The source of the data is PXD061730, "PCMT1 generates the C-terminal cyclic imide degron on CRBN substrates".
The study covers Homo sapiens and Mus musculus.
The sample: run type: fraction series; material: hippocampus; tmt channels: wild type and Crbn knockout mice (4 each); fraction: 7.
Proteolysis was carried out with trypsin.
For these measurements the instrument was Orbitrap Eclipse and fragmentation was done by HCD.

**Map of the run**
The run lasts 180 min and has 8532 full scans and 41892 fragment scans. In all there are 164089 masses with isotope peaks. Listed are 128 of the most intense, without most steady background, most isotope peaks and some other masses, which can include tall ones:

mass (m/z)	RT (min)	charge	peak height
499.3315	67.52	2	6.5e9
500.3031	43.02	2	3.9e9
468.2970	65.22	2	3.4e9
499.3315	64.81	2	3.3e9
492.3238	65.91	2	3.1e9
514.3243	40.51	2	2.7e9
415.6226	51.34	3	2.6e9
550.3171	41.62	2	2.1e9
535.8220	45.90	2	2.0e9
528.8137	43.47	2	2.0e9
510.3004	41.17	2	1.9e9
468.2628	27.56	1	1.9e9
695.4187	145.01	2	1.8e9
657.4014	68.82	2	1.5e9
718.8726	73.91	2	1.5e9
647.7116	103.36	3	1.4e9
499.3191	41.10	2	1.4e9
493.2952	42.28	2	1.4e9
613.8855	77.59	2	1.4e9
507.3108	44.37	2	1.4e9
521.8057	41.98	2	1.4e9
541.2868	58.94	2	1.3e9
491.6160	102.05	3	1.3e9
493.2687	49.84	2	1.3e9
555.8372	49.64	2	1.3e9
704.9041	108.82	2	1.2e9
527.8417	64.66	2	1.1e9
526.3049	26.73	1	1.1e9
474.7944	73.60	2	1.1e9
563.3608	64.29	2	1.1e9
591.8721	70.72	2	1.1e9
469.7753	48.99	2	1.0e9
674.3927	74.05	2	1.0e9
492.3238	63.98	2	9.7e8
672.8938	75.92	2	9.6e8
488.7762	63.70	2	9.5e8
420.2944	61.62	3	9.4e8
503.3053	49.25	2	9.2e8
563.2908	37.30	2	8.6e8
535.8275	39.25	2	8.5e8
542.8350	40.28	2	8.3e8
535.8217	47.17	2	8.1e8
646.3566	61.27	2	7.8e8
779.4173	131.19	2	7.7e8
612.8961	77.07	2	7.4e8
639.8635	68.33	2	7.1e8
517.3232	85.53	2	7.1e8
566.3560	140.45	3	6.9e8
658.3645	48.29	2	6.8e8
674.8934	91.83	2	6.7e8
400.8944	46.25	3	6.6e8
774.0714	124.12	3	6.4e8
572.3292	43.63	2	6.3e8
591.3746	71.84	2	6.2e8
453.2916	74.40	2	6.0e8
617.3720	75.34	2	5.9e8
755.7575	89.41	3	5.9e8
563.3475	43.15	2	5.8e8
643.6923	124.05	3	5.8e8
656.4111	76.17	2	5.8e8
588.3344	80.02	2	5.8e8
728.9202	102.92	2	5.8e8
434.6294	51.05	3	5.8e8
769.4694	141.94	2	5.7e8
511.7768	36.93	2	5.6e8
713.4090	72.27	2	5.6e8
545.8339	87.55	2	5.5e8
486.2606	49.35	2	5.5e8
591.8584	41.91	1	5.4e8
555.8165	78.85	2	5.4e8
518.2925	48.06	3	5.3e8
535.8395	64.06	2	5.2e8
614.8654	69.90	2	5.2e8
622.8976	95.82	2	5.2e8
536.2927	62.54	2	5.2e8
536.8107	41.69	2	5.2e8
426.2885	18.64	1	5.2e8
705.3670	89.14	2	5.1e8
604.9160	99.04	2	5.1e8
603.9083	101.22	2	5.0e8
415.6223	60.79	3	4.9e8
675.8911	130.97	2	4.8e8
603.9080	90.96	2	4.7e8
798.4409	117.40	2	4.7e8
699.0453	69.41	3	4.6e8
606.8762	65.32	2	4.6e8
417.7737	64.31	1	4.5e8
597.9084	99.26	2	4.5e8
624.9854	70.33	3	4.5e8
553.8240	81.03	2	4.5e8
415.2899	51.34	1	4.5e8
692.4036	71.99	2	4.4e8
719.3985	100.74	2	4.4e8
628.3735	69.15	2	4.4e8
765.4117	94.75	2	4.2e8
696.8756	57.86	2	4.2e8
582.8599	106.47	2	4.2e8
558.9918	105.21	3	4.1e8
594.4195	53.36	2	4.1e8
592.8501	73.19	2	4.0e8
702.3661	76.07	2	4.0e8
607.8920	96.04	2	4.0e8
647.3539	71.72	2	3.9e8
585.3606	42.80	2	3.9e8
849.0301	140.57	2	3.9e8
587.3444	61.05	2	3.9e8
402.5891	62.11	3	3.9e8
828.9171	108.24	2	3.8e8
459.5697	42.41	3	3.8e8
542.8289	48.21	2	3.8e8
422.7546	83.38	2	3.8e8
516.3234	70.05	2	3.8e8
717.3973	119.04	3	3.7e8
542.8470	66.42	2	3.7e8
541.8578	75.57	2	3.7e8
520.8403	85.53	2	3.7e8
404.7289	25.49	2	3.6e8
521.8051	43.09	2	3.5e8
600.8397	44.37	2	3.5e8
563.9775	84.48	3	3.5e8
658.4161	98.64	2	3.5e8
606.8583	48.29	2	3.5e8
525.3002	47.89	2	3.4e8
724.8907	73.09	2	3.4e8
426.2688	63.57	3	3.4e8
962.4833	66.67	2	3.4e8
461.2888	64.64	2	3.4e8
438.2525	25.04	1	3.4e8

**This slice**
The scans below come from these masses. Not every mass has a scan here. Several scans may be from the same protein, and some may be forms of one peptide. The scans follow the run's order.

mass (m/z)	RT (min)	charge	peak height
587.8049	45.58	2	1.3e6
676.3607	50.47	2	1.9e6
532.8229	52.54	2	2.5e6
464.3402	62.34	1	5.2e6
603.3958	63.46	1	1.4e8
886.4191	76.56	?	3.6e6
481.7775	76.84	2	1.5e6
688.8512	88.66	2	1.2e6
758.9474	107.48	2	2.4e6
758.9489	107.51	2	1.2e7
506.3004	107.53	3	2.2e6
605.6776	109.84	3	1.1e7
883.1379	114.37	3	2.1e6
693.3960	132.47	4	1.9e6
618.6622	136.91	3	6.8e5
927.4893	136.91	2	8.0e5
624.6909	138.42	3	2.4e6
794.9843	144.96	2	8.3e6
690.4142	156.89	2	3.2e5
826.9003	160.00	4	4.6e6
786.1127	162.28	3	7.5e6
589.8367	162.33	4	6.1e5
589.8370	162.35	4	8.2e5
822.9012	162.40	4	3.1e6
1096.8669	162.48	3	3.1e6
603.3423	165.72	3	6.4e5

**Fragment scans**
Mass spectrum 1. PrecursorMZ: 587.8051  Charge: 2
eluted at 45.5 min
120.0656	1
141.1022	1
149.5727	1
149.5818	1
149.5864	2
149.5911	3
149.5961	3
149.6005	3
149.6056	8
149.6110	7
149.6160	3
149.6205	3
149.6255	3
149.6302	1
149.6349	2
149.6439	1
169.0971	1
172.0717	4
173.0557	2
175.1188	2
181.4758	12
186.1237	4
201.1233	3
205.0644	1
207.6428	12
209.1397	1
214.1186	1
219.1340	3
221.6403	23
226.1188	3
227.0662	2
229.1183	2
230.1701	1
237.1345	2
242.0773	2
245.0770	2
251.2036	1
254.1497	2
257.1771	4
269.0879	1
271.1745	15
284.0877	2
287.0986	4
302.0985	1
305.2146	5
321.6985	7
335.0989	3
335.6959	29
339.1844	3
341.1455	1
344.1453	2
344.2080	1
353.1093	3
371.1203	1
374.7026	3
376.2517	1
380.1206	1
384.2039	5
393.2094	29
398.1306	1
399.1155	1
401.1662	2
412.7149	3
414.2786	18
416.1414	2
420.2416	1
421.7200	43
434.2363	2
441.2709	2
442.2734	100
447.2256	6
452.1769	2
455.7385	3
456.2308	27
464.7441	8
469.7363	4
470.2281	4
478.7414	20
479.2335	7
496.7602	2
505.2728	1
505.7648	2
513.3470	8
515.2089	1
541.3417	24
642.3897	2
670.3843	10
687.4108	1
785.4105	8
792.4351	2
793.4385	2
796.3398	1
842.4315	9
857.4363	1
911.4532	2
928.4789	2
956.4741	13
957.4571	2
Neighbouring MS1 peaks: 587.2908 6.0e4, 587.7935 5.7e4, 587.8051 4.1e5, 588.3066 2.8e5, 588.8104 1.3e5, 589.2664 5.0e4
Matched peaks: 120.0656 = y1 +T, 219.1340 = y2 +V, 442.2734 = b1 +[TMTpro]-H, 541.3417 = b2 +V, 670.3843 = b3 +E, 785.4105 = b4 +D, 393.2094 = b4(2+), 842.4315 = b5 +G, 421.7200 = b5(2+), 956.4741 = b6 +N, 478.7414 = b6(2+), 201.1233 = y2-H2O, 384.2039 = b4-H2O(2+), 412.7149 = b5-H2O(2+), 469.7363 = b6-H2O(2+), 470.2281 = b6-NH3(2+), 414.2786 = a1, 513.3470 = a2, 642.3897 = a3, 928.4789 = a6, 172.0717 = internal GN, 173.0557 = internal DG, 186.1237 = internal NV-CO, 214.1186 = internal NV, 227.0662 = internal ED-H2O, 229.1183 = internal VE, 245.0770 = internal ED, 284.0877 = internal EDG-H2O, 287.0986 = internal DGN, 302.0985 = internal EDG, 344.1453 = internal VED, 401.1662 = internal VEDG, 416.1414 = internal EDGN, 305.2146 = intact tag
Peptide call: [TMTpro]-HVEDGNVT
Chance of being right: 0.99

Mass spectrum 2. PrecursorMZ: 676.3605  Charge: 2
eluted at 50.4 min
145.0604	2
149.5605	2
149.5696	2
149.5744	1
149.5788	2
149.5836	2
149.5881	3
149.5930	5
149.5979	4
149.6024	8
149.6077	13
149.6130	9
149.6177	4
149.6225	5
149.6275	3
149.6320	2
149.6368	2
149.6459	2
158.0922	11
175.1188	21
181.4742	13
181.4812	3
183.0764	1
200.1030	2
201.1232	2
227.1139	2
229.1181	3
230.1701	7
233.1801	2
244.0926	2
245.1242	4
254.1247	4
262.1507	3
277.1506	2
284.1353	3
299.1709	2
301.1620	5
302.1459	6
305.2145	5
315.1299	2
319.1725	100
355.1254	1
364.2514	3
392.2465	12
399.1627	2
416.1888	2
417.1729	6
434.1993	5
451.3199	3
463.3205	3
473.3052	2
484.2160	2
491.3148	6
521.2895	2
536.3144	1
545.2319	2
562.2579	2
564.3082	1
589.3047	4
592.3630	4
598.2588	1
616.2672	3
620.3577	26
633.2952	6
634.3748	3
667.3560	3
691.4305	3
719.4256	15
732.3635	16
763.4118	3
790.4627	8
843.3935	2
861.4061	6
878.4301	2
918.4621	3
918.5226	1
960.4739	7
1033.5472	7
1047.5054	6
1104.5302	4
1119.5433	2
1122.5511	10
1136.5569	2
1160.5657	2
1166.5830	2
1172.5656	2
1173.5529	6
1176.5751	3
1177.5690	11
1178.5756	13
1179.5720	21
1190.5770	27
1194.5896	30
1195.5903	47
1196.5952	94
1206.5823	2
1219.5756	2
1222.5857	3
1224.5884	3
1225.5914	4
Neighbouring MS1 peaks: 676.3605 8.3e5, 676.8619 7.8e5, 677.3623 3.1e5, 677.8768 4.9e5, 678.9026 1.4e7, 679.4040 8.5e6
Matched peaks: 175.1188 = y1 +R, 262.1507 = y2 +S, 319.1725 = y3 +G, 434.1993 = y4 +D, 562.2579 = y5 +Q, 633.2952 = y6 +A, 732.3635 = y7 +V, 861.4061 = y8 +E, 960.4739 = y9 +V, 392.2465 = b1 +[TMTpro]-S, 491.3148 = b2 +V, 620.3577 = b3 +E, 719.4256 = b4 +V, 790.4627 = b5 +A, 918.5226 = b6 +Q, 1033.5472 = b7 +D, 158.0922 = y1-NH3, 245.1242 = y2-NH3, 301.1620 = y3-H2O, 302.1459 = y3-NH3, 416.1888 = y4-H2O, 417.1729 = y4-NH3, 545.2319 = y5-NH3, 616.2672 = y6-NH3, 843.3935 = y8-H2O, 473.3052 = b2-H2O, 1160.5657 = b9-NH3, 364.2514 = a1, 463.3205 = a2, 592.3630 = a3, 691.4305 = a4, 667.3560 = p-H2O(2+), 299.1709 = internal VAQ, 315.1299 = internal AQD, 305.2145 = intact tag
Peptide call: [TMTpro]-SVEVAQDGSR
Chance of being right: 0.99

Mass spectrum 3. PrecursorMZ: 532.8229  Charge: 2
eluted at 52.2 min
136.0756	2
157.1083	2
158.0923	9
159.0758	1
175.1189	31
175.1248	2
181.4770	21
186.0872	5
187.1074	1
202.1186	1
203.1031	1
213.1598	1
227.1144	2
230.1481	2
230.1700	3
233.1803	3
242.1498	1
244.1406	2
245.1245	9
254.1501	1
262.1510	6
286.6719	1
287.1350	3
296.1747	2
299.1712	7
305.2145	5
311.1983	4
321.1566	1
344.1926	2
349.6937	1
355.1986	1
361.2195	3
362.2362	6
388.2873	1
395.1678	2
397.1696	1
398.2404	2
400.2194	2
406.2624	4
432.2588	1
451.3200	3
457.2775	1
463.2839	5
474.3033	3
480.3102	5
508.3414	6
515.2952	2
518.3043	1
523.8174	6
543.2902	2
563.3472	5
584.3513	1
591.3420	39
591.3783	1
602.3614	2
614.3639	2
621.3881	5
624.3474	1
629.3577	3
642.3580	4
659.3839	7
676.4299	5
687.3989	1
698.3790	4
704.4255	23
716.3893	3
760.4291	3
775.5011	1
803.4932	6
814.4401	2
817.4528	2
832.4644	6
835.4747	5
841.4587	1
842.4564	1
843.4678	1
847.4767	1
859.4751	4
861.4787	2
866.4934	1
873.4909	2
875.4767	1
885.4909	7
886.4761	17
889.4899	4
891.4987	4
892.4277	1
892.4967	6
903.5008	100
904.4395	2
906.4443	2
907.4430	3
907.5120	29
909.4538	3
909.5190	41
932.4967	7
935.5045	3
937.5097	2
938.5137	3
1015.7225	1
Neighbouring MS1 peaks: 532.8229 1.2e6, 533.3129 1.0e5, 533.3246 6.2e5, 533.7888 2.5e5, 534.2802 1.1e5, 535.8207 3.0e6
Matched peaks: 175.1189 = y1 +R, 262.1510 = y2 +S, 361.2195 = y3 +V, 474.3033 = y4 +L, 602.3614 = y5 +Q, 659.3839 = y6 +G, 406.2624 = b1 +[TMTpro]-T, 463.2839 = b2 +G, 591.3420 = b3 +Q, 704.4255 = b4 +L, 803.4932 = b5 +V, 157.1083 = y1-H2O, 158.0923 = y1-NH3, 244.1406 = y2-H2O, 245.1245 = y2-NH3, 344.1926 = y3-NH3, 457.2775 = y4-NH3, 584.3513 = y5-H2O, 642.3580 = y6-NH3, 687.3989 = b4-NH3, 563.3472 = a3, 676.4299 = a4, 775.5011 = a5, 523.8174 = p-H2O(2+), 299.1712 = internal GQL, 398.2404 = internal GQLV, 305.2145 = intact tag
Peptide call: [TMTpro]-TGQLVSR
Chance of being right: 0.99

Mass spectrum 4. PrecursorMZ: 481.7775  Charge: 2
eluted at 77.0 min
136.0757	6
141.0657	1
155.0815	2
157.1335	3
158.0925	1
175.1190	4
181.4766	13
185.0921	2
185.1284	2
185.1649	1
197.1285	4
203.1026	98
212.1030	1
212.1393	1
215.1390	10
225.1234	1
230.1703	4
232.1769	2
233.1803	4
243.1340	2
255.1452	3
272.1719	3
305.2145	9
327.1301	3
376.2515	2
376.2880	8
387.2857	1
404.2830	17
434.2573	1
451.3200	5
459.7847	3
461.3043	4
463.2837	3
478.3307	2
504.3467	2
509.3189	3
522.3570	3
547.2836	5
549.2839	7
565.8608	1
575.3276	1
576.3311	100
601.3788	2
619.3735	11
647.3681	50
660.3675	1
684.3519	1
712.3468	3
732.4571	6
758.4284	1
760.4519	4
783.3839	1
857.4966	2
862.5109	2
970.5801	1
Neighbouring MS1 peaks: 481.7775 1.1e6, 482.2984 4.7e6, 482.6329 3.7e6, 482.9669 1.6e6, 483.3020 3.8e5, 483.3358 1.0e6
Matched peaks: 203.1026 = y2 +PS, 404.2830 = b1 +[TMTpro]-V, 461.3043 = b2 +G, 576.3311 = b3 +D, 647.3681 = b4 +A, 760.4519 = b5 +I, 857.4966 = b6 +P, 185.0921 = y2-H2O, 376.2880 = a1, 619.3735 = a4, 732.4571 = a5, 157.1335 = internal AI-CO, 185.1284 = internal AI, 305.2145 = intact tag
Peptide call: [TMTpro]-VGDAIPS
Chance of being right: 0.95

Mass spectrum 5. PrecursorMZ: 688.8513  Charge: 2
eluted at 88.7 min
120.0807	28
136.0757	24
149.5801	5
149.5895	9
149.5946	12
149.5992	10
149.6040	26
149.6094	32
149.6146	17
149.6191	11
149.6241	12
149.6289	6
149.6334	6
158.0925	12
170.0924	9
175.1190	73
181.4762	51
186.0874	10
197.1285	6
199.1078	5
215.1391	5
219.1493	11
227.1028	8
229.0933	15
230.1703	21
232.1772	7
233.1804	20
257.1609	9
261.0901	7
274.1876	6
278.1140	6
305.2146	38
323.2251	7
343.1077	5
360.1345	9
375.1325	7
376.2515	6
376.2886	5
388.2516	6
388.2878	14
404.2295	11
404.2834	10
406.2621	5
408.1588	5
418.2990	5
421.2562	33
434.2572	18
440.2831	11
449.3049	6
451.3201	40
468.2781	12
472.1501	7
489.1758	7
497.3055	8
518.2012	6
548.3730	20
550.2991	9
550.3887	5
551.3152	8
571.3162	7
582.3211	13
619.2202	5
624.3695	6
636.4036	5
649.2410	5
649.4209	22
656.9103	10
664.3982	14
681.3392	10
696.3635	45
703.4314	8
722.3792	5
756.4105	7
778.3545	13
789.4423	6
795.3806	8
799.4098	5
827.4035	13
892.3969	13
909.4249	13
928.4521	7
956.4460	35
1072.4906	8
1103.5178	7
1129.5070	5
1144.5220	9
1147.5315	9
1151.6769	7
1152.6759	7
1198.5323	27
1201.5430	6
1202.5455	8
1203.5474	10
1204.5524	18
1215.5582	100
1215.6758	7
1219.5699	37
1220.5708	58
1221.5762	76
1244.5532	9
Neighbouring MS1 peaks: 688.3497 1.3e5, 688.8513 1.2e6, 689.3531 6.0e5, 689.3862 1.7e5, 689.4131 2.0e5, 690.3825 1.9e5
Matched peaks: 175.1190 = y1 +R, 274.1876 = y2 +V, 421.2562 = y3 +F, 550.2991 = y4 +E, 681.3392 = y5 +M, 795.3806 = y6 +N, 909.4249 = y7 +N, 468.2781 = b1 +[TMTpro]-Y, 582.3211 = b2 +N, 696.3635 = b3 +N, 827.4035 = b4 +M, 956.4460 = b5 +E, 1103.5178 = b6 +F, 158.0925 = y1-NH3, 257.1609 = y2-NH3, 404.2295 = y3-NH3, 778.3545 = y6-NH3, 892.3969 = y7-NH3, 440.2831 = a1, 799.4098 = a4, 928.4521 = a5, 360.1345 = internal NNM, 375.1325 = internal NME, 408.1588 = internal MEF, 489.1758 = internal NNME, 120.0807 = imm. F, 136.0757 = imm. Y, 305.2146 = intact tag
Peptide call: [TMTpro]-YNNMEFVR
Chance of being right: 0.99

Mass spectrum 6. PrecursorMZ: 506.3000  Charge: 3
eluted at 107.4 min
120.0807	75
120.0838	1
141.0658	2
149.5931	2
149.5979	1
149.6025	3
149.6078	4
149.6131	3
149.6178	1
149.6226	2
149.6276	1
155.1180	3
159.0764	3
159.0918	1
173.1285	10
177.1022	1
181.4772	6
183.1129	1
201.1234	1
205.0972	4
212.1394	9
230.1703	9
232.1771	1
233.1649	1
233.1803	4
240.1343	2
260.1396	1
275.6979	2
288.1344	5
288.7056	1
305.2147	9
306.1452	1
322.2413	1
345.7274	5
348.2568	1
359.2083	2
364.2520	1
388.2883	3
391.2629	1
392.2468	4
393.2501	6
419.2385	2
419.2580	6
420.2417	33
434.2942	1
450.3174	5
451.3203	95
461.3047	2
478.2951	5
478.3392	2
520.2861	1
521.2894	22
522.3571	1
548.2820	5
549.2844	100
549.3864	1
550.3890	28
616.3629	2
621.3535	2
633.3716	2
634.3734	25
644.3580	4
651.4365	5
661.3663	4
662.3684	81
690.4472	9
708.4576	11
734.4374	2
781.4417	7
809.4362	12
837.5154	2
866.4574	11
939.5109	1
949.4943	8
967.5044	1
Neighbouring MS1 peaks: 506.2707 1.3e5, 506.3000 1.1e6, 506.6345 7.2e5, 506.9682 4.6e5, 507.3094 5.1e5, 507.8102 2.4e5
Matched peaks: 451.3203 = y1 +K[TMTpro], 550.3890 = y2 +V, 275.6979 = y2(2+), 651.4365 = y3 +T, 708.4576 = y4 +G, 420.2417 = b1 +[TMTpro]-D, 549.2844 = b2 +E, 662.3684 = b3 +L, 809.4362 = b4 +F, 866.4574 = b5 +G, 967.5044 = b6 +T, 434.2942 = y1-NH3, 690.4472 = y4-H2O, 345.7274 = y4-H2O(2+), 837.5154 = y5-H2O, 419.2580 = y5-H2O(2+), 644.3580 = b3-H2O, 949.4943 = b6-H2O, 392.2468 = a1, 521.2894 = a2, 634.3734 = a3, 781.4417 = a4, 939.5109 = a6, 141.0658 = internal GT-H2O, 159.0764 = internal GT, 173.1285 = internal TV-CO, 177.1022 = internal FG-CO, 183.1129 = internal TV-H2O, 201.1234 = internal TV, 205.0972 = internal FG, 288.1344 = internal FGT-H2O, 306.1452 = internal FGT, 120.0807 = imm. F, 305.2147 = intact tag
Peptide call: [TMTpro]-DELFGTVK[TMTpro]
Chance of being right: 0.99

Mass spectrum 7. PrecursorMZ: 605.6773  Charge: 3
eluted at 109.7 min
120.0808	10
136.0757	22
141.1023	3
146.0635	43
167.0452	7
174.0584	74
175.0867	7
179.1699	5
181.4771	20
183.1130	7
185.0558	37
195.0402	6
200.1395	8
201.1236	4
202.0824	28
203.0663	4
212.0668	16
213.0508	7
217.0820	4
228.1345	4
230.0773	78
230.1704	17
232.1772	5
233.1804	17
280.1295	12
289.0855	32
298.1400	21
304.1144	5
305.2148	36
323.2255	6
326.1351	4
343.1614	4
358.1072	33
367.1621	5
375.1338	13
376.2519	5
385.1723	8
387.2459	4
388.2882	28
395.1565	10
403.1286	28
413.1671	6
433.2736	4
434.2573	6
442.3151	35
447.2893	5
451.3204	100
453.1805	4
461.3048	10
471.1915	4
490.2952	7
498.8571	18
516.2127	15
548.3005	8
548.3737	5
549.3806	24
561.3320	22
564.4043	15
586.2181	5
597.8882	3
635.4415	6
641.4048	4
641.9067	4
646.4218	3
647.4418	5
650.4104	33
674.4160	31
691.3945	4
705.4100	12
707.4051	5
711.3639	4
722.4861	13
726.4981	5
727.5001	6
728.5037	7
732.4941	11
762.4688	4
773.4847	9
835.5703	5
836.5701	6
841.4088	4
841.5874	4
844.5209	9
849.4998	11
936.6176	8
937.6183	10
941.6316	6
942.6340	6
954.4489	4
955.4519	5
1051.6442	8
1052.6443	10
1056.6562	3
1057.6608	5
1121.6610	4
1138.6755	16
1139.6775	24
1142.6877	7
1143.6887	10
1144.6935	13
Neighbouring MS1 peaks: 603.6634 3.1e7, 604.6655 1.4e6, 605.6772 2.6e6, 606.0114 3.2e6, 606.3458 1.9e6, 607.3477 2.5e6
Matched peaks: 451.3204 = y1 +K[TMTpro], 442.3151 = y2(2+) +K[TMTpro], 498.8571 = y3(2+) +L, 549.3806 = y4(2+) +T, 650.4104 = y6(2+) +SD, 174.0584 = b1 +[Acetyl]-M, 289.0855 = b2 +D, 403.1286 = b3 +N, 516.2127 = b4 +L, 597.8882 = y5-H2O(2+), 641.4048 = y6-H2O(2+), 586.2181 = b5-NH3, 146.0635 = a1, 375.1338 = a3, 304.1144 = internal SDT, 343.1614 = internal DNL, 647.4418 = internal TLK[TMTpro], 762.4688 = internal DTLK[TMTpro], 305.2148 = intact tag, 641.9067 = y6-H2O(2+) 13C
Peptide call: [Acetyl]-MDNLSDTLK[TMTpro]K[TMTpro]
Chance of being right: 0.99

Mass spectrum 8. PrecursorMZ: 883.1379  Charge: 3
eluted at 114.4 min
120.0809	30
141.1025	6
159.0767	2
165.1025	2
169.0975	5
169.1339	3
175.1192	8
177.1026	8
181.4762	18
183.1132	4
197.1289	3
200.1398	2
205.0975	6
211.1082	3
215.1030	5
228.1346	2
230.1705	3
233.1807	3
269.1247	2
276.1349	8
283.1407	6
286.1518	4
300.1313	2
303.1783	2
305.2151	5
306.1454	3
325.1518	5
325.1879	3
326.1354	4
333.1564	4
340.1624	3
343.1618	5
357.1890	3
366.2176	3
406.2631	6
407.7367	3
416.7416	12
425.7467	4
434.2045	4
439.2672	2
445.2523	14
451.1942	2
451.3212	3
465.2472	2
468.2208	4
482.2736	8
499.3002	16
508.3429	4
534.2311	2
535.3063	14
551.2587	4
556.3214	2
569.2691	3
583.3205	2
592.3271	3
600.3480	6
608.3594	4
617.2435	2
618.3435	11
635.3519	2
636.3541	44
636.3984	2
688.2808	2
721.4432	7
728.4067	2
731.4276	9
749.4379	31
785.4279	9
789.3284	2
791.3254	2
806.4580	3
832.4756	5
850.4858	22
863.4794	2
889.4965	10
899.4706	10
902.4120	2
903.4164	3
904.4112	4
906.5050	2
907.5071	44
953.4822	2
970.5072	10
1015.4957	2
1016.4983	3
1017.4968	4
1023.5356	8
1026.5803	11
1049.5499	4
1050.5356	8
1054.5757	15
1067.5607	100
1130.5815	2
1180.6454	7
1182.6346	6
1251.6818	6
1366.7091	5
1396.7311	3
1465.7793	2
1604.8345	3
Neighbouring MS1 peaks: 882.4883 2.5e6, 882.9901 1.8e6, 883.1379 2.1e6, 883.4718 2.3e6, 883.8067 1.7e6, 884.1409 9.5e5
Matched peaks: 175.1192 = y1 +R, 303.1783 = y2 +Q, 499.3002 = y4 +PV, 600.3480 = y5 +T, 728.4067 = y6 +Q, 785.4279 = y7 +G, 899.4706 = y8 +N, 970.5072 = y9 +A, 1067.5607 = y10 +P, 1180.6454 = y11 +I, 1251.6818 = y12 +A, 1366.7091 = y13 +D, 1465.7793 = y14 +V, 406.2631 = b1 +[TMTpro]-T, 535.3063 = b2 +E, 636.3541 = b3 +T, 749.4379 = b4 +I, 850.4858 = b5 +T, 907.5071 = b6 +G, 1054.5757 = b7 +F, 1182.6346 = b8 +Q, 1396.7311 = b10 +VD, 286.1518 = y2-NH3, 482.2736 = y4-NH3, 583.3205 = y5-NH3, 953.4822 = y9-NH3, 1049.5499 = y10-H2O, 1050.5356 = y10-NH3, 618.3435 = b3-H2O, 731.4276 = b4-H2O, 832.4756 = b5-H2O, 889.4965 = b6-H2O, 608.3594 = a3, 721.4432 = a4, 1026.5803 = a7, 141.1025 = internal PA-CO, 159.0767 = internal TG, 169.0975 = internal PA, 169.1339 = internal PV-CO, 177.1026 = internal GF-CO, 197.1289 = internal PV, 200.1398 = internal QV-CO, 205.0975 = internal GF, 215.1030 = internal VD, 228.1346 = internal QV, 276.1349 = internal FQ, 283.1407 = internal PAN, 300.1313 = internal NGQ, 306.1454 = internal TGF, 325.1879 = internal PVQ, 333.1564 = internal GFQ, 340.1624 = internal PANG, 343.1618 = internal QVD, 434.2045 = internal TGFQ, 468.2208 = internal PANGQ, 569.2691 = internal PANGQT, 120.0809 = imm. F, 305.2151 = intact tag
Peptide call: [TMTpro]-TETITGFQVDAIPANGQTPVQR
Chance of being right: 0.99

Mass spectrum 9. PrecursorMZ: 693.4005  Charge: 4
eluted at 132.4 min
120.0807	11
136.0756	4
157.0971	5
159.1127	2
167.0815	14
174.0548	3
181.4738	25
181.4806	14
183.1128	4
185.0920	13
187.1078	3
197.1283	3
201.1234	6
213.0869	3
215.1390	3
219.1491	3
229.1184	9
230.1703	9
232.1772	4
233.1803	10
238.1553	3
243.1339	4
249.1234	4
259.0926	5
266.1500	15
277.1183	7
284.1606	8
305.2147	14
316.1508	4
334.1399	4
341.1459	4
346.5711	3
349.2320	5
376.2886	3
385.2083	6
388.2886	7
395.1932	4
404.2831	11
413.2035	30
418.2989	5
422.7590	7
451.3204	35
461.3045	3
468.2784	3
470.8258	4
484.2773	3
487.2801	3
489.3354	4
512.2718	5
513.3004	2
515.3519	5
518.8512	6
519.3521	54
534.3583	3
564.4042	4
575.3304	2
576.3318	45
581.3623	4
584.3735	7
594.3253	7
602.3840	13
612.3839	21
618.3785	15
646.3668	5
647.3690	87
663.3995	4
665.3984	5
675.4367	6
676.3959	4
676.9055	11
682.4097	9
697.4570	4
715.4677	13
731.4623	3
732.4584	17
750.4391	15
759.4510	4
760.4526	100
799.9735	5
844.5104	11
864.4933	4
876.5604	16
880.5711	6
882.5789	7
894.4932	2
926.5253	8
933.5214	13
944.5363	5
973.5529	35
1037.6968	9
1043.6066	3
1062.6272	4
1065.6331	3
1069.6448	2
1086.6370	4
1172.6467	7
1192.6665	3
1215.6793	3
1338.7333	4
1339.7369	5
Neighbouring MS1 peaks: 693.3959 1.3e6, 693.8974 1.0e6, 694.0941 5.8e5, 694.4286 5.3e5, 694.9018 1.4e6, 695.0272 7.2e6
Compared with scan 4, the neutral mass is about 1808.03 Da heavier. Shared peaks include that scan's b1, b2, b3, b4 and b5.
Matched peaks: 451.3204 = y1 +K[TMTpro], 470.8258 = y3(2+) +GK[TMTpro], 1037.6968 = y4 +P, 519.3521 = y4(2+), 346.5711 = y4(3+), 612.3839 = y6(2+) +GE, 676.9055 = y7(2+) +E, 750.4391 = y8(2+) +F, 799.9735 = y9(2+) +V, 864.4933 = y10(2+) +E, 404.2831 = b1 +[TMTpro]-V, 461.3045 = b2 +G, 576.3318 = b3 +D, 647.3690 = b4 +A, 760.4526 = b5 +I, 944.5363 = b7 +PS, 1043.6066 = b8 +V, 1172.6467 = b9 +E, 926.5253 = b7-H2O, 376.2886 = a1, 732.4584 = a5, 157.0971 = internal PS-CO, 159.1127 = internal SV-CO, 167.0815 = internal PS-H2O, 185.0920 = internal PS, 187.1078 = internal SV, 201.1234 = internal VE-CO, 229.1184 = internal VE, 249.1234 = internal FE-CO, 266.1500 = internal PSV-H2O, 277.1183 = internal FE, 284.1606 = internal PSV, 316.1508 = internal SVE, 334.1399 = internal FEG, 341.1459 = internal GEPG, 413.2035 = internal PSVE, 512.2718 = internal PSVEV, 120.0807 = imm. F, 305.2147 = intact tag
Peptide call: [TMTpro]-VGDAIPSVEVFEGEPGK[TMTpro]K[TMTpro]
Chance of being right: 0.99

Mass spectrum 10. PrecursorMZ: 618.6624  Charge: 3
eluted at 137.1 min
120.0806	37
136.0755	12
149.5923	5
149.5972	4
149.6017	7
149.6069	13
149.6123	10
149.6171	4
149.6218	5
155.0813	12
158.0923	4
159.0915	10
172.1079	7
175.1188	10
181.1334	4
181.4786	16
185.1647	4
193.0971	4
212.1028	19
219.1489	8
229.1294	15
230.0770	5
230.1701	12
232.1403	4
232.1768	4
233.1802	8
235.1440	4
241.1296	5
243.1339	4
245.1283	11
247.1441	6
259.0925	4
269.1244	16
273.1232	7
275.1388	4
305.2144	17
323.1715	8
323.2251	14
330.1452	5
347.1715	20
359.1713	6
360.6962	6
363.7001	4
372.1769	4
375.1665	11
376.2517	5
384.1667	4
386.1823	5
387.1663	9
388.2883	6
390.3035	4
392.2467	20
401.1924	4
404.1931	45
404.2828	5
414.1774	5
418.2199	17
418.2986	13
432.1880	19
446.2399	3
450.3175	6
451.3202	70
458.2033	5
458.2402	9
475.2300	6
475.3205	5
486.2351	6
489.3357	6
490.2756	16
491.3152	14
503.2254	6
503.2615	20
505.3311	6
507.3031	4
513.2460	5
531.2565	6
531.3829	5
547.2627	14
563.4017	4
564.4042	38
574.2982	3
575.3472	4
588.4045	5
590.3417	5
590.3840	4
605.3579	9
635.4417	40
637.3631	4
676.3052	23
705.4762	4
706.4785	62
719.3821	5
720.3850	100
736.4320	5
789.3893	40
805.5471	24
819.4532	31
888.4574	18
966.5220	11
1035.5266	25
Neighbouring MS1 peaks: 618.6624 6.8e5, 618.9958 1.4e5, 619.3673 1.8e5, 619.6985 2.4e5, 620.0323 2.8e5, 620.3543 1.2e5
Matched peaks: 175.1188 = y1 +R, 232.1403 = y2 +G, 418.2199 = y3 +W, 547.2627 = y4 +E, 676.3052 = y5 +E, 789.3893 = y6 +I, 888.4574 = y7 +V, 1035.5266 = y8 +F, 392.2467 = b1 +[TMTpro]-S, 491.3152 = b2 +V, 605.3579 = b3 +N, 720.3850 = b4 +D, 819.4532 = b5 +V, 966.5220 = b6 +F, 158.0923 = y1-NH3, 401.1924 = y3-NH3, 330.1452 = y5-NH3(2+), 372.1769 = internal IEE, 120.0806 = imm. F, 159.0915 = imm. W, 305.2144 = intact tag
Peptide call: [TMTpro]-SVNDVFVIEEWGR
Chance of being right: 0.99

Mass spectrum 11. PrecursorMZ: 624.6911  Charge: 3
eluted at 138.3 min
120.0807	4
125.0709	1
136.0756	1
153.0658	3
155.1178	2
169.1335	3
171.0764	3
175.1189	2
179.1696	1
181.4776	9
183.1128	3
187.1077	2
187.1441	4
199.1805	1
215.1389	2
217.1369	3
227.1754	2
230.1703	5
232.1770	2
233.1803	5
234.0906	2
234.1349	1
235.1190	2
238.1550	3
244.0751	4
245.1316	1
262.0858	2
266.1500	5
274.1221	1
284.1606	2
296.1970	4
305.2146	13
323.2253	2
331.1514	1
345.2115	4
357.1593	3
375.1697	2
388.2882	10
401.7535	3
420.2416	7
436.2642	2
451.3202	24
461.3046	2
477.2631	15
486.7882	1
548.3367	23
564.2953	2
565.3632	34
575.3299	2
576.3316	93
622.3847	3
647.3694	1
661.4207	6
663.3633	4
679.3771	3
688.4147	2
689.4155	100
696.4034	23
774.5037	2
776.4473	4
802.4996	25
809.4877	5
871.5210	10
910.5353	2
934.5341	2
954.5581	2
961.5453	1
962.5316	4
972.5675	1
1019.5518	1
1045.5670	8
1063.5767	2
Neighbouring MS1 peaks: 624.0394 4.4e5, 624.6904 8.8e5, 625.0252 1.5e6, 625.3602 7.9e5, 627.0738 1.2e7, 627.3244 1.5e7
Matched peaks: 451.3202 = y1 +K[TMTpro], 565.3632 = y2 +N, 696.4034 = y3 +M, 809.4877 = y4 +L, 910.5353 = y5 +T, 420.2416 = b1 +[TMTpro]-D, 477.2631 = b2 +G, 576.3316 = b3 +V, 689.4155 = b4 +I, 802.4996 = b5 +L, 962.5316 = b6 +C[Carbamidomethyl], 1063.5767 = b7 +T, 679.3771 = y3-NH3, 1045.5670 = b7-H2O, 548.3367 = a3, 661.4207 = a4, 774.5037 = a5, 934.5341 = a6, 187.1441 = internal TL-CO, 199.1805 = internal IL-CO, 215.1389 = internal TL, 217.1369 = internal LM-CO, 227.1754 = internal IL, 234.0906 = internal C[Carbamidomethyl]T-CO, 244.0751 = internal C[Carbamidomethyl]T-H2O, 245.1316 = internal LM, 262.0858 = internal C[Carbamidomethyl]T, 274.1221 = internal LC[Carbamidomethyl], 357.1593 = internal LC[Carbamidomethyl]T-H2O, 375.1697 = internal LC[Carbamidomethyl]T, 305.2146 = intact tag
Peptide call: [TMTpro]-DGVILC[Carbamidomethyl]TLMNK[TMTpro]
Chance of being right: 0.99

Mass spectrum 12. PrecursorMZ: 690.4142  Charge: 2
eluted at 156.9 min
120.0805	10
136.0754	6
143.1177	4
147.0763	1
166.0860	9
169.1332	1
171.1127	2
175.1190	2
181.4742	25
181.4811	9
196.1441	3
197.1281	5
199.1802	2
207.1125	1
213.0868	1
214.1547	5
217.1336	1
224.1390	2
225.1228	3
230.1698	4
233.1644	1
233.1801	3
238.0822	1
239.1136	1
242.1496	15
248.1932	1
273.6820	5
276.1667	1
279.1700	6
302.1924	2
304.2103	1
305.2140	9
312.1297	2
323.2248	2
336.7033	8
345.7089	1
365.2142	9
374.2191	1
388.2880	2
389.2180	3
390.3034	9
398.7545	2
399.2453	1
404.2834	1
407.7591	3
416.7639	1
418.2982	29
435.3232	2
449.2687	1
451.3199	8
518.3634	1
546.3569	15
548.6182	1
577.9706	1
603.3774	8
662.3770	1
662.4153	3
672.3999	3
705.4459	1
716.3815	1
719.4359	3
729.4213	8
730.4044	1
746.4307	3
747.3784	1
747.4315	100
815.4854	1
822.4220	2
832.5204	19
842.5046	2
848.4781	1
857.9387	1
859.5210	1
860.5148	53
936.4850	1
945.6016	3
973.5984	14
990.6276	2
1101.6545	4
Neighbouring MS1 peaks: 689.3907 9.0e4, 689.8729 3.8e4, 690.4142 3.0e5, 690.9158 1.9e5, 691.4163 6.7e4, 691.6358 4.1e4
Matched peaks: 166.0860 = y1 +F, 279.1700 = y2 +L, 418.2982 = b1 +[TMTpro]-I, 546.3569 = b2 +Q, 603.3774 = b3 +G, 747.4315 = b5 +SG, 860.5148 = b6 +I, 973.5984 = b7 +L, 1101.6545 = b8 +Q, 389.2180 = y3-H2O, 672.3999 = b4-H2O, 729.4213 = b5-H2O, 730.4044 = b5-NH3, 842.5046 = b6-H2O, 390.3034 = a1, 518.3634 = a2, 719.4359 = a5, 832.5204 = a6, 945.6016 = a7, 143.1177 = internal GI-CO, 171.1127 = internal GI, 214.1547 = internal LQ-CO, 242.1496 = internal LQ, 120.0805 = imm. F, 305.2140 = intact tag
Peptide call: [TMTpro]-IQGSGILQLF
Chance of being right: 0.99

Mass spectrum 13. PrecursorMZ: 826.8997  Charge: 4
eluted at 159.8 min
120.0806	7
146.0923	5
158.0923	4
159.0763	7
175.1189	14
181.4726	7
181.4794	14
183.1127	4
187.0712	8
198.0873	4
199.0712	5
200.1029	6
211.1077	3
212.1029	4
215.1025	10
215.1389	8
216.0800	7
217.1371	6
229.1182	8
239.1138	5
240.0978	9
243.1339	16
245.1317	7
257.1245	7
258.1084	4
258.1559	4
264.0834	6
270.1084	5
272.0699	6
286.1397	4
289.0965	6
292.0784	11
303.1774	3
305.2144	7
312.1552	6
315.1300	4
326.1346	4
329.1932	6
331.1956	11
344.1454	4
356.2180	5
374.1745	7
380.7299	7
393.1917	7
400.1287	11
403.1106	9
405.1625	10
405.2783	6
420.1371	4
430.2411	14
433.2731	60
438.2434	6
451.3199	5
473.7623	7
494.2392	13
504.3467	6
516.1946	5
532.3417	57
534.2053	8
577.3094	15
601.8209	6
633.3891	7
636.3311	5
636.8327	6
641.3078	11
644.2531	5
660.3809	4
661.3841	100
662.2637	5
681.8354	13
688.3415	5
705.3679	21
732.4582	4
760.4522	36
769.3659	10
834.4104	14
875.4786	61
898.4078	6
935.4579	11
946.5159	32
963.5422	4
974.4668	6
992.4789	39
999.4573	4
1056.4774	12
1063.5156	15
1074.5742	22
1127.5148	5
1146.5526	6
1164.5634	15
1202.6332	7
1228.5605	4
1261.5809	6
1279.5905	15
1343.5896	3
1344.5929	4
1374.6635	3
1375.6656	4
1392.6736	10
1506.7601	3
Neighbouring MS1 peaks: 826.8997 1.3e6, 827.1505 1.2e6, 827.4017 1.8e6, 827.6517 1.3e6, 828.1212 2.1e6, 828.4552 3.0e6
Matched peaks: 175.1189 = y1 +R, 393.1917 = y3 +AM[Oxidation], 494.2392 = y4 +T, 641.3078 = y5 +F, 769.3659 = y6 +Q, 898.4078 = y7 +E, 999.4573 = y8 +T, 1056.4774 = y9 +G, 1127.5148 = y10 +A, 1228.5605 = y11 +T, 1343.5896 = y12 +D, 433.2731 = b1 +[TMTpro]-Q, 532.3417 = b2 +V, 661.3841 = b3 +E, 760.4522 = b4 +V, 875.4786 = b5 +D, 946.5159 = b6 +A, 1074.5742 = b7 +Q, 1202.6332 = b8 +Q, 158.0923 = y1-NH3, 258.1559 = y2-CH4SO, 329.1932 = y3-CH4SO, 430.2411 = y4-CH4SO, 577.3094 = y5-CH4SO, 312.1552 = y5-H2O(2+), 705.3679 = y6-CH4SO, 834.4104 = y7-CH4SO, 935.4579 = y8-CH4SO, 992.4789 = y9-CH4SO, 1063.5156 = y10-CH4SO, 1164.5634 = y11-CH4SO, 1279.5905 = y12-CH4SO, 1392.6736 = y13-CH4SO, 405.2783 = a1, 504.3467 = a2, 633.3891 = a3, 732.4582 = a4, 159.0763 = internal GT, 187.0712 = internal DA, 200.1029 = internal AQ, 211.1077 = internal VE-H2O, 215.1025 = internal VD, 215.1389 = internal LE-CO, 217.1371 = internal ML-CO, 229.1182 = internal VE, 240.0978 = internal EQ-H2O, 243.1339 = internal LE, 245.1317 = internal ML, 257.1245 = internal QQ, 258.1084 = internal EQ, 264.0834 = internal C[Carbamidomethyl]M-CO, 286.1397 = internal VDA, 289.0965 = internal QC[Carbamidomethyl], 292.0784 = internal C[Carbamidomethyl]M, 315.1300 = internal DAQ, 326.1346 = internal EVD-H2O, 344.1454 = internal EVD, 356.2180 = internal LEI, 374.1745 = internal MLE, 405.1625 = internal C[Carbamidomethyl]ML, 420.1371 = internal QC[Carbamidomethyl]M, 534.2053 = internal C[Carbamidomethyl]MLE, 120.0806 = imm. F, 305.2144 = intact tag, 1344.5929 = y12 13C
Peptide call: [TMTpro]-QVEVDAQQC[Carbamidomethyl]MLEILDTAGTEQFTAM[Oxidation]R
Chance of being right: 0.99

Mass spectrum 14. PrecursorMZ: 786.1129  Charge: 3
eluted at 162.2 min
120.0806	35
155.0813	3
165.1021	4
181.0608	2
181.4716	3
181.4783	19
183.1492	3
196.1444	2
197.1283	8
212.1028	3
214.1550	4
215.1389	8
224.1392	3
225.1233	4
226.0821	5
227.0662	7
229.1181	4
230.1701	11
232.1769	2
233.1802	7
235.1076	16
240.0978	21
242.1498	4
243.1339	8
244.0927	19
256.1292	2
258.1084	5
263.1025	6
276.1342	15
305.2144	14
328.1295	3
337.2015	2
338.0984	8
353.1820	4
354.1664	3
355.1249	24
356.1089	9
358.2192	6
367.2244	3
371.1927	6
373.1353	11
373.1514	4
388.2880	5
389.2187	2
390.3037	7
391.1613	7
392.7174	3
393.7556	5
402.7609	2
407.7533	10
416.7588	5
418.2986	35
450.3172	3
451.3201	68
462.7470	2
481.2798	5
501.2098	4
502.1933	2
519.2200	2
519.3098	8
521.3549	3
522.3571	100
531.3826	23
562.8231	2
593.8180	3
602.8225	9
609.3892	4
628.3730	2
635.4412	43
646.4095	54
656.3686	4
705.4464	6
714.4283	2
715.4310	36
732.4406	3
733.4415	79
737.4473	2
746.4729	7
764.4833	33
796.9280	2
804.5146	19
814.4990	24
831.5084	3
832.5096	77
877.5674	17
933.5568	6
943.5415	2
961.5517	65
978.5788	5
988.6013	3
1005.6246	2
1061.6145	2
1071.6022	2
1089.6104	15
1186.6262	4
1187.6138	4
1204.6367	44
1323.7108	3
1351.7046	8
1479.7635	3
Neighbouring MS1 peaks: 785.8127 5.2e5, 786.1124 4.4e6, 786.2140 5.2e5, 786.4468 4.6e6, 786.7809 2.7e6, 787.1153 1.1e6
Matched peaks: 451.3201 = y1 +K[TMTpro], 522.3571 = y2 +A, 635.4412 = y3 +I, 764.4833 = y4 +E, 877.5674 = y5 +L, 1005.6246 = y6 +Q, 418.2986 = b1 +[TMTpro]-L, 531.3826 = b2 +L, 646.4095 = b3 +D, 733.4415 = b4 +S, 832.5096 = b5 +V, 961.5517 = b6 +E, 1089.6104 = b7 +Q, 1204.6367 = b8 +D, 1351.7046 = b9 +F, 1479.7635 = b10 +Q, 746.4729 = y4-H2O, 988.6013 = y6-NH3, 715.4310 = b4-H2O, 814.4990 = b5-H2O, 943.5415 = b6-H2O, 1071.6022 = b7-H2O, 1186.6262 = b8-H2O, 1187.6138 = b8-NH3, 390.3037 = a1, 705.4464 = a4, 804.5146 = a5, 933.5568 = a6, 1061.6145 = a7, 1323.7108 = a9, 214.1550 = internal QL-CO, 215.1389 = internal LE-CO, 225.1233 = internal LE-H2O, 229.1181 = internal LD, 235.1076 = internal DF-CO, 240.0978 = internal EQ-H2O, 242.1498 = internal QL, 243.1339 = internal LE, 244.0927 = internal QD, 258.1084 = internal EQ, 263.1025 = internal DF, 276.1342 = internal FQ, 353.1820 = internal QLE-H2O, 355.1249 = internal EQD-H2O, 371.1927 = internal QLE, 373.1353 = internal EQD, 389.2187 = internal FQL, 391.1613 = internal QDF, 519.2200 = internal QDFQ, 120.0806 = imm. F, 305.2144 = intact tag
Peptide call: [TMTpro]-LLDSVEQDFQLEIAK[TMTpro]
Chance of being right: 0.99

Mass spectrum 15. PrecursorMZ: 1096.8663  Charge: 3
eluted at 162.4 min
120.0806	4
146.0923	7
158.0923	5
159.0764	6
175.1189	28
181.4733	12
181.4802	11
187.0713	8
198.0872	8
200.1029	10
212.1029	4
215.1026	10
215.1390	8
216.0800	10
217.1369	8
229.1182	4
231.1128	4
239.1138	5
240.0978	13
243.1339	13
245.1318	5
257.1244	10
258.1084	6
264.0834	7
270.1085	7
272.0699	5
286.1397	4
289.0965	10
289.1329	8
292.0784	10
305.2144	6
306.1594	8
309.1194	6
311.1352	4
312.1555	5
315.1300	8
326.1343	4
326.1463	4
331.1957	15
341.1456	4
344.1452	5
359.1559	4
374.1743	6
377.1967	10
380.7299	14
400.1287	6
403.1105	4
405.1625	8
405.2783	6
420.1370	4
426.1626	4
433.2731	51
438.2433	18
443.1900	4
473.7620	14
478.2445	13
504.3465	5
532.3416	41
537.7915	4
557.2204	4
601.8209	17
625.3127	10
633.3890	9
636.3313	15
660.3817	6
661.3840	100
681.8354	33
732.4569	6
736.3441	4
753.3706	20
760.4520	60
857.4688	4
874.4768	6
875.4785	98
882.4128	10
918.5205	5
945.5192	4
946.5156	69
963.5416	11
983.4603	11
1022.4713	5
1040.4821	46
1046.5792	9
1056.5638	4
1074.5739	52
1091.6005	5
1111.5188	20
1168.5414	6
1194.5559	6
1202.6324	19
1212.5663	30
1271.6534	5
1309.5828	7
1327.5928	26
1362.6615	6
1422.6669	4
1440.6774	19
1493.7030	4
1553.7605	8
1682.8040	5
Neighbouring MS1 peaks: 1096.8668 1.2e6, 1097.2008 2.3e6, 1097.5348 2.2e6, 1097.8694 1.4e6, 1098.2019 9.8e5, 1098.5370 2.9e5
Against scan 13, the neutral mass is about 15.99 Da lighter. The peaks in common include scan 13's b2, b3, b4, b5, b6, b7, b8 and y1. Moved by the same mass: scan 13's y3 to 377.1967, y4 to 478.2445, y5 to 625.3127, y6 to 753.3706, y7 to 882.4128.
Matched peaks: 175.1189 = y1 +R, 306.1594 = y2 +M, 377.1967 = y3 +A, 478.2445 = y4 +T, 625.3127 = y5 +F, 753.3706 = y6 +Q, 882.4128 = y7 +E, 983.4603 = y8 +T, 1040.4821 = y9 +G, 1111.5188 = y10 +A, 1212.5663 = y11 +T, 1327.5928 = y12 +D, 1440.6774 = y13 +L, 1553.7605 = y14 +I, 1682.8040 = y15 +E, 433.2731 = b1 +[TMTpro]-Q, 532.3416 = b2 +V, 661.3840 = b3 +E, 760.4520 = b4 +V, 875.4785 = b5 +D, 946.5156 = b6 +A, 1074.5739 = b7 +Q, 1202.6324 = b8 +Q, 1362.6615 = b9 +C[Carbamidomethyl], 1493.7030 = b10 +M, 158.0923 = y1-NH3, 289.1329 = y2-NH3, 231.1128 = y4-NH3(2+), 736.3441 = y6-NH3, 1022.4713 = y9-H2O, 1194.5559 = y11-H2O, 1309.5828 = y12-H2O, 1422.6669 = y13-H2O, 857.4688 = b5-H2O, 1056.5638 = b7-H2O, 405.2783 = a1, 504.3465 = a2, 633.3890 = a3, 732.4569 = a4, 918.5205 = a6, 1046.5792 = a7, 159.0764 = internal GT, 187.0713 = internal DA, 200.1029 = internal AQ, 215.1026 = internal VD, 215.1390 = internal LE-CO, 217.1369 = internal ML-CO, 229.1182 = internal VE, 240.0978 = internal EQ-H2O, 243.1339 = internal LE, 245.1318 = internal ML, 257.1244 = internal QQ, 258.1084 = internal EQ, 264.0834 = internal C[Carbamidomethyl]M-CO, 286.1397 = internal VDA, 289.0965 = internal QC[Carbamidomethyl], 292.0784 = internal C[Carbamidomethyl]M, 315.1300 = internal DAQ, 326.1343 = internal EVD-H2O, 341.1456 = internal TEQ-H2O, 344.1452 = internal EVD, 359.1559 = internal TEQ, 374.1743 = internal MLE, 405.1625 = internal C[Carbamidomethyl]ML, 420.1370 = internal QC[Carbamidomethyl]M, 443.1900 = internal DAQQ, 120.0806 = imm. F, 305.2144 = intact tag
Peptide call: [TMTpro]-QVEVDAQQC[Carbamidomethyl]MLEILDTAGTEQFTAMR
Chance of being right: 0.99

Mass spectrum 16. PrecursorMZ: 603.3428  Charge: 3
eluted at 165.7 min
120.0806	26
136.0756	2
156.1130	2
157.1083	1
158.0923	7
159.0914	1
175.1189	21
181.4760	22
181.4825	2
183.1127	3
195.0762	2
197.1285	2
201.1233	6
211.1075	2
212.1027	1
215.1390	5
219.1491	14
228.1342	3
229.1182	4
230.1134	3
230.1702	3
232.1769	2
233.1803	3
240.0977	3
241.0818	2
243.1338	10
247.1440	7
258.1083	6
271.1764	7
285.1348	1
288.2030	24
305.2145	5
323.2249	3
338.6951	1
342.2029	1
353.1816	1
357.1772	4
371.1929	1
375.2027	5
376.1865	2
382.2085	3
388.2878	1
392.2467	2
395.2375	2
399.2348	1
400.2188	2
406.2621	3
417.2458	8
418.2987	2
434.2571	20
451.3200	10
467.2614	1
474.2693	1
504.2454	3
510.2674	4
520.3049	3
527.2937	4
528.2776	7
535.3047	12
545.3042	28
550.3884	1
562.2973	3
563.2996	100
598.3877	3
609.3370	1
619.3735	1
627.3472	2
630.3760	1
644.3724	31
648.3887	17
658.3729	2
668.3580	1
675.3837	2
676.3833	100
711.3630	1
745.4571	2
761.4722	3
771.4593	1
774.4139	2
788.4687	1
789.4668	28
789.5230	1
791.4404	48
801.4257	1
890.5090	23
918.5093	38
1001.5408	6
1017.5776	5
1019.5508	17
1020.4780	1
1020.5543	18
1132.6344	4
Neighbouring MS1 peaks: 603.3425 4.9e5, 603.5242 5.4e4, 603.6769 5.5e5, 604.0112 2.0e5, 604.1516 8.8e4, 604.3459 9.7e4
Matched peaks: 175.1189 = y1 +R, 288.2030 = y2 +L, 417.2458 = y3 +E, 545.3042 = y4 +Q, 644.3724 = y5 +V, 791.4404 = y6 +F, 890.5090 = y7 +V, 1019.5508 = y8 +E, 1132.6344 = y9 +I, 434.2571 = b1 +[TMTpro]-E, 563.2996 = b2 +E, 676.3833 = b3 +I, 789.4668 = b4 +I, 918.5093 = b5 +E, 1017.5776 = b6 +V, 157.1083 = y1-H2O, 158.0923 = y1-NH3, 271.1764 = y2-NH3, 399.2348 = y3-H2O, 400.2188 = y3-NH3, 527.2937 = y4-H2O, 528.2776 = y4-NH3, 627.3472 = y5-NH3, 774.4139 = y6-NH3, 1001.5408 = y8-H2O, 658.3729 = b3-H2O, 771.4593 = b4-H2O, 406.2621 = a1, 535.3047 = a2, 648.3887 = a3, 761.4722 = a4, 201.1233 = internal EV-CO, 211.1075 = internal EV-H2O, 215.1390 = internal EI-CO, 219.1491 = internal VF-CO, 228.1342 = internal VQ, 229.1182 = internal EV, 230.1134 = internal QE-CO, 240.0977 = internal QE-H2O, 243.1338 = internal EI, 247.1440 = internal VF, 258.1083 = internal QE, 342.2029 = internal IEV, 353.1816 = internal QEL-H2O, 357.1772 = internal VQE, 371.1929 = internal QEL, 375.2027 = internal FVQ, 376.1865 = internal EVF, 474.2693 = internal VFVQ, 504.2454 = internal FVQE, 120.0806 = imm. F, 305.2145 = intact tag, 1020.5543 = y8 13C
Peptide call: [TMTpro]-EEIIEVFVQELR
Chance of being right: 0.99

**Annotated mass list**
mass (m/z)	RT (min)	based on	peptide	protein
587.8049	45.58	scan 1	[TMTpro]-HVEDGNVT	Rap1gds1
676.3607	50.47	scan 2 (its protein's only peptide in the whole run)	[TMTpro]-SVEVAQDGSR	Gabra3 (rests on one peptide)
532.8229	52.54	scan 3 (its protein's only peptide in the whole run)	[TMTpro]-TGQLVSR	Abcb8 (rests on one peptide)
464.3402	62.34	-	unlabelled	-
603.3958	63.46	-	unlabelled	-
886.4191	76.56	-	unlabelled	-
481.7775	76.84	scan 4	[TMTpro]-VGDAIPS	Prdx5
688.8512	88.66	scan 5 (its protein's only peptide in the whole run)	[TMTpro]-YNNMEFVR	Uncharacterized protein KIAA0930 homolog (Q3UE31) (rests on one peptide)
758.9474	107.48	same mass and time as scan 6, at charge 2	[TMTpro]-DELFGTVK[TMTpro]	Twf2
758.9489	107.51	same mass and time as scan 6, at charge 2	[TMTpro]-DELFGTVK[TMTpro]	Twf2
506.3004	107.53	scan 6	[TMTpro]-DELFGTVK[TMTpro]	Twf2
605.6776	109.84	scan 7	[Acetyl]-MDNLSDTLK[TMTpro]K[TMTpro]	Rap1gds1
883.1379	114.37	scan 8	[TMTpro]-TETITGFQVDAIPANGQTPVQR	Fn1
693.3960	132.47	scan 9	[TMTpro]-VGDAIPSVEVFEGEPGK[TMTpro]K[TMTpro]	Prdx5
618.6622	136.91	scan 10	[TMTpro]-SVNDVFVIEEWGR	Prdx5
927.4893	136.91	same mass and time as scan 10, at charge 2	[TMTpro]-SVNDVFVIEEWGR	Prdx5
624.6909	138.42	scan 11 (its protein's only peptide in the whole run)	[TMTpro]-DGVILC[Carbamidomethyl]TLMNK[TMTpro]	Cnn2 (rests on one peptide)
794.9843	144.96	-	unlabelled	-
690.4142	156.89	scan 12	[TMTpro]-IQGSGILQLF	Rap1gds1
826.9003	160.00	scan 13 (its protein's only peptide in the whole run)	[TMTpro]-QVEVDAQQC[Carbamidomethyl]MLEILDTAGTEQFTAM[Oxidation]R	Rap1b (or a close relative) (rests on one peptide)
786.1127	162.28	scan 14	[TMTpro]-LLDSVEQDFQLEIAK[TMTpro]	Twf2
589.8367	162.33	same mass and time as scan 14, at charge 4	[TMTpro]-LLDSVEQDFQLEIAK[TMTpro]	Twf2
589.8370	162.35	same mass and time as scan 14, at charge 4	[TMTpro]-LLDSVEQDFQLEIAK[TMTpro]	Twf2
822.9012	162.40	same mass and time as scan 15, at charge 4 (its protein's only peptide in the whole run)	[TMTpro]-QVEVDAQQC[Carbamidomethyl]MLEILDTAGTEQFTAMR	Rap1b (or a close relative) (rests on one peptide)
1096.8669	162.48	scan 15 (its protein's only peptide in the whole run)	[TMTpro]-QVEVDAQQC[Carbamidomethyl]MLEILDTAGTEQFTAMR	Rap1b (or a close relative) (rests on one peptide)
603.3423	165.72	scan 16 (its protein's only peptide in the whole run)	[TMTpro]-EEIIEVFVQELR	Vasp (rests on one peptide)

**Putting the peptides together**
- Scans 1, 7 and 12: 3 peptides of Rap1 GTPase-GDP dissociation stimulator 1 (Rap1gds1, E9Q912). These scans cover residues 1-10, 45-54 and 369-376 of its 607 residues.
- Scans 4, 9 and 10: 3 peptides of Peroxiredoxin-5, mitochondrial (Prdx5, P99029). These scans cover residues 54-71 and 123-135 of its 210 residues.
- Scans 6 and 14: 2 peptides of Twinfilin-2 (Twf2, Q9Z0P5). These scans cover residues 119-126 and 279-293 of its 349 residues.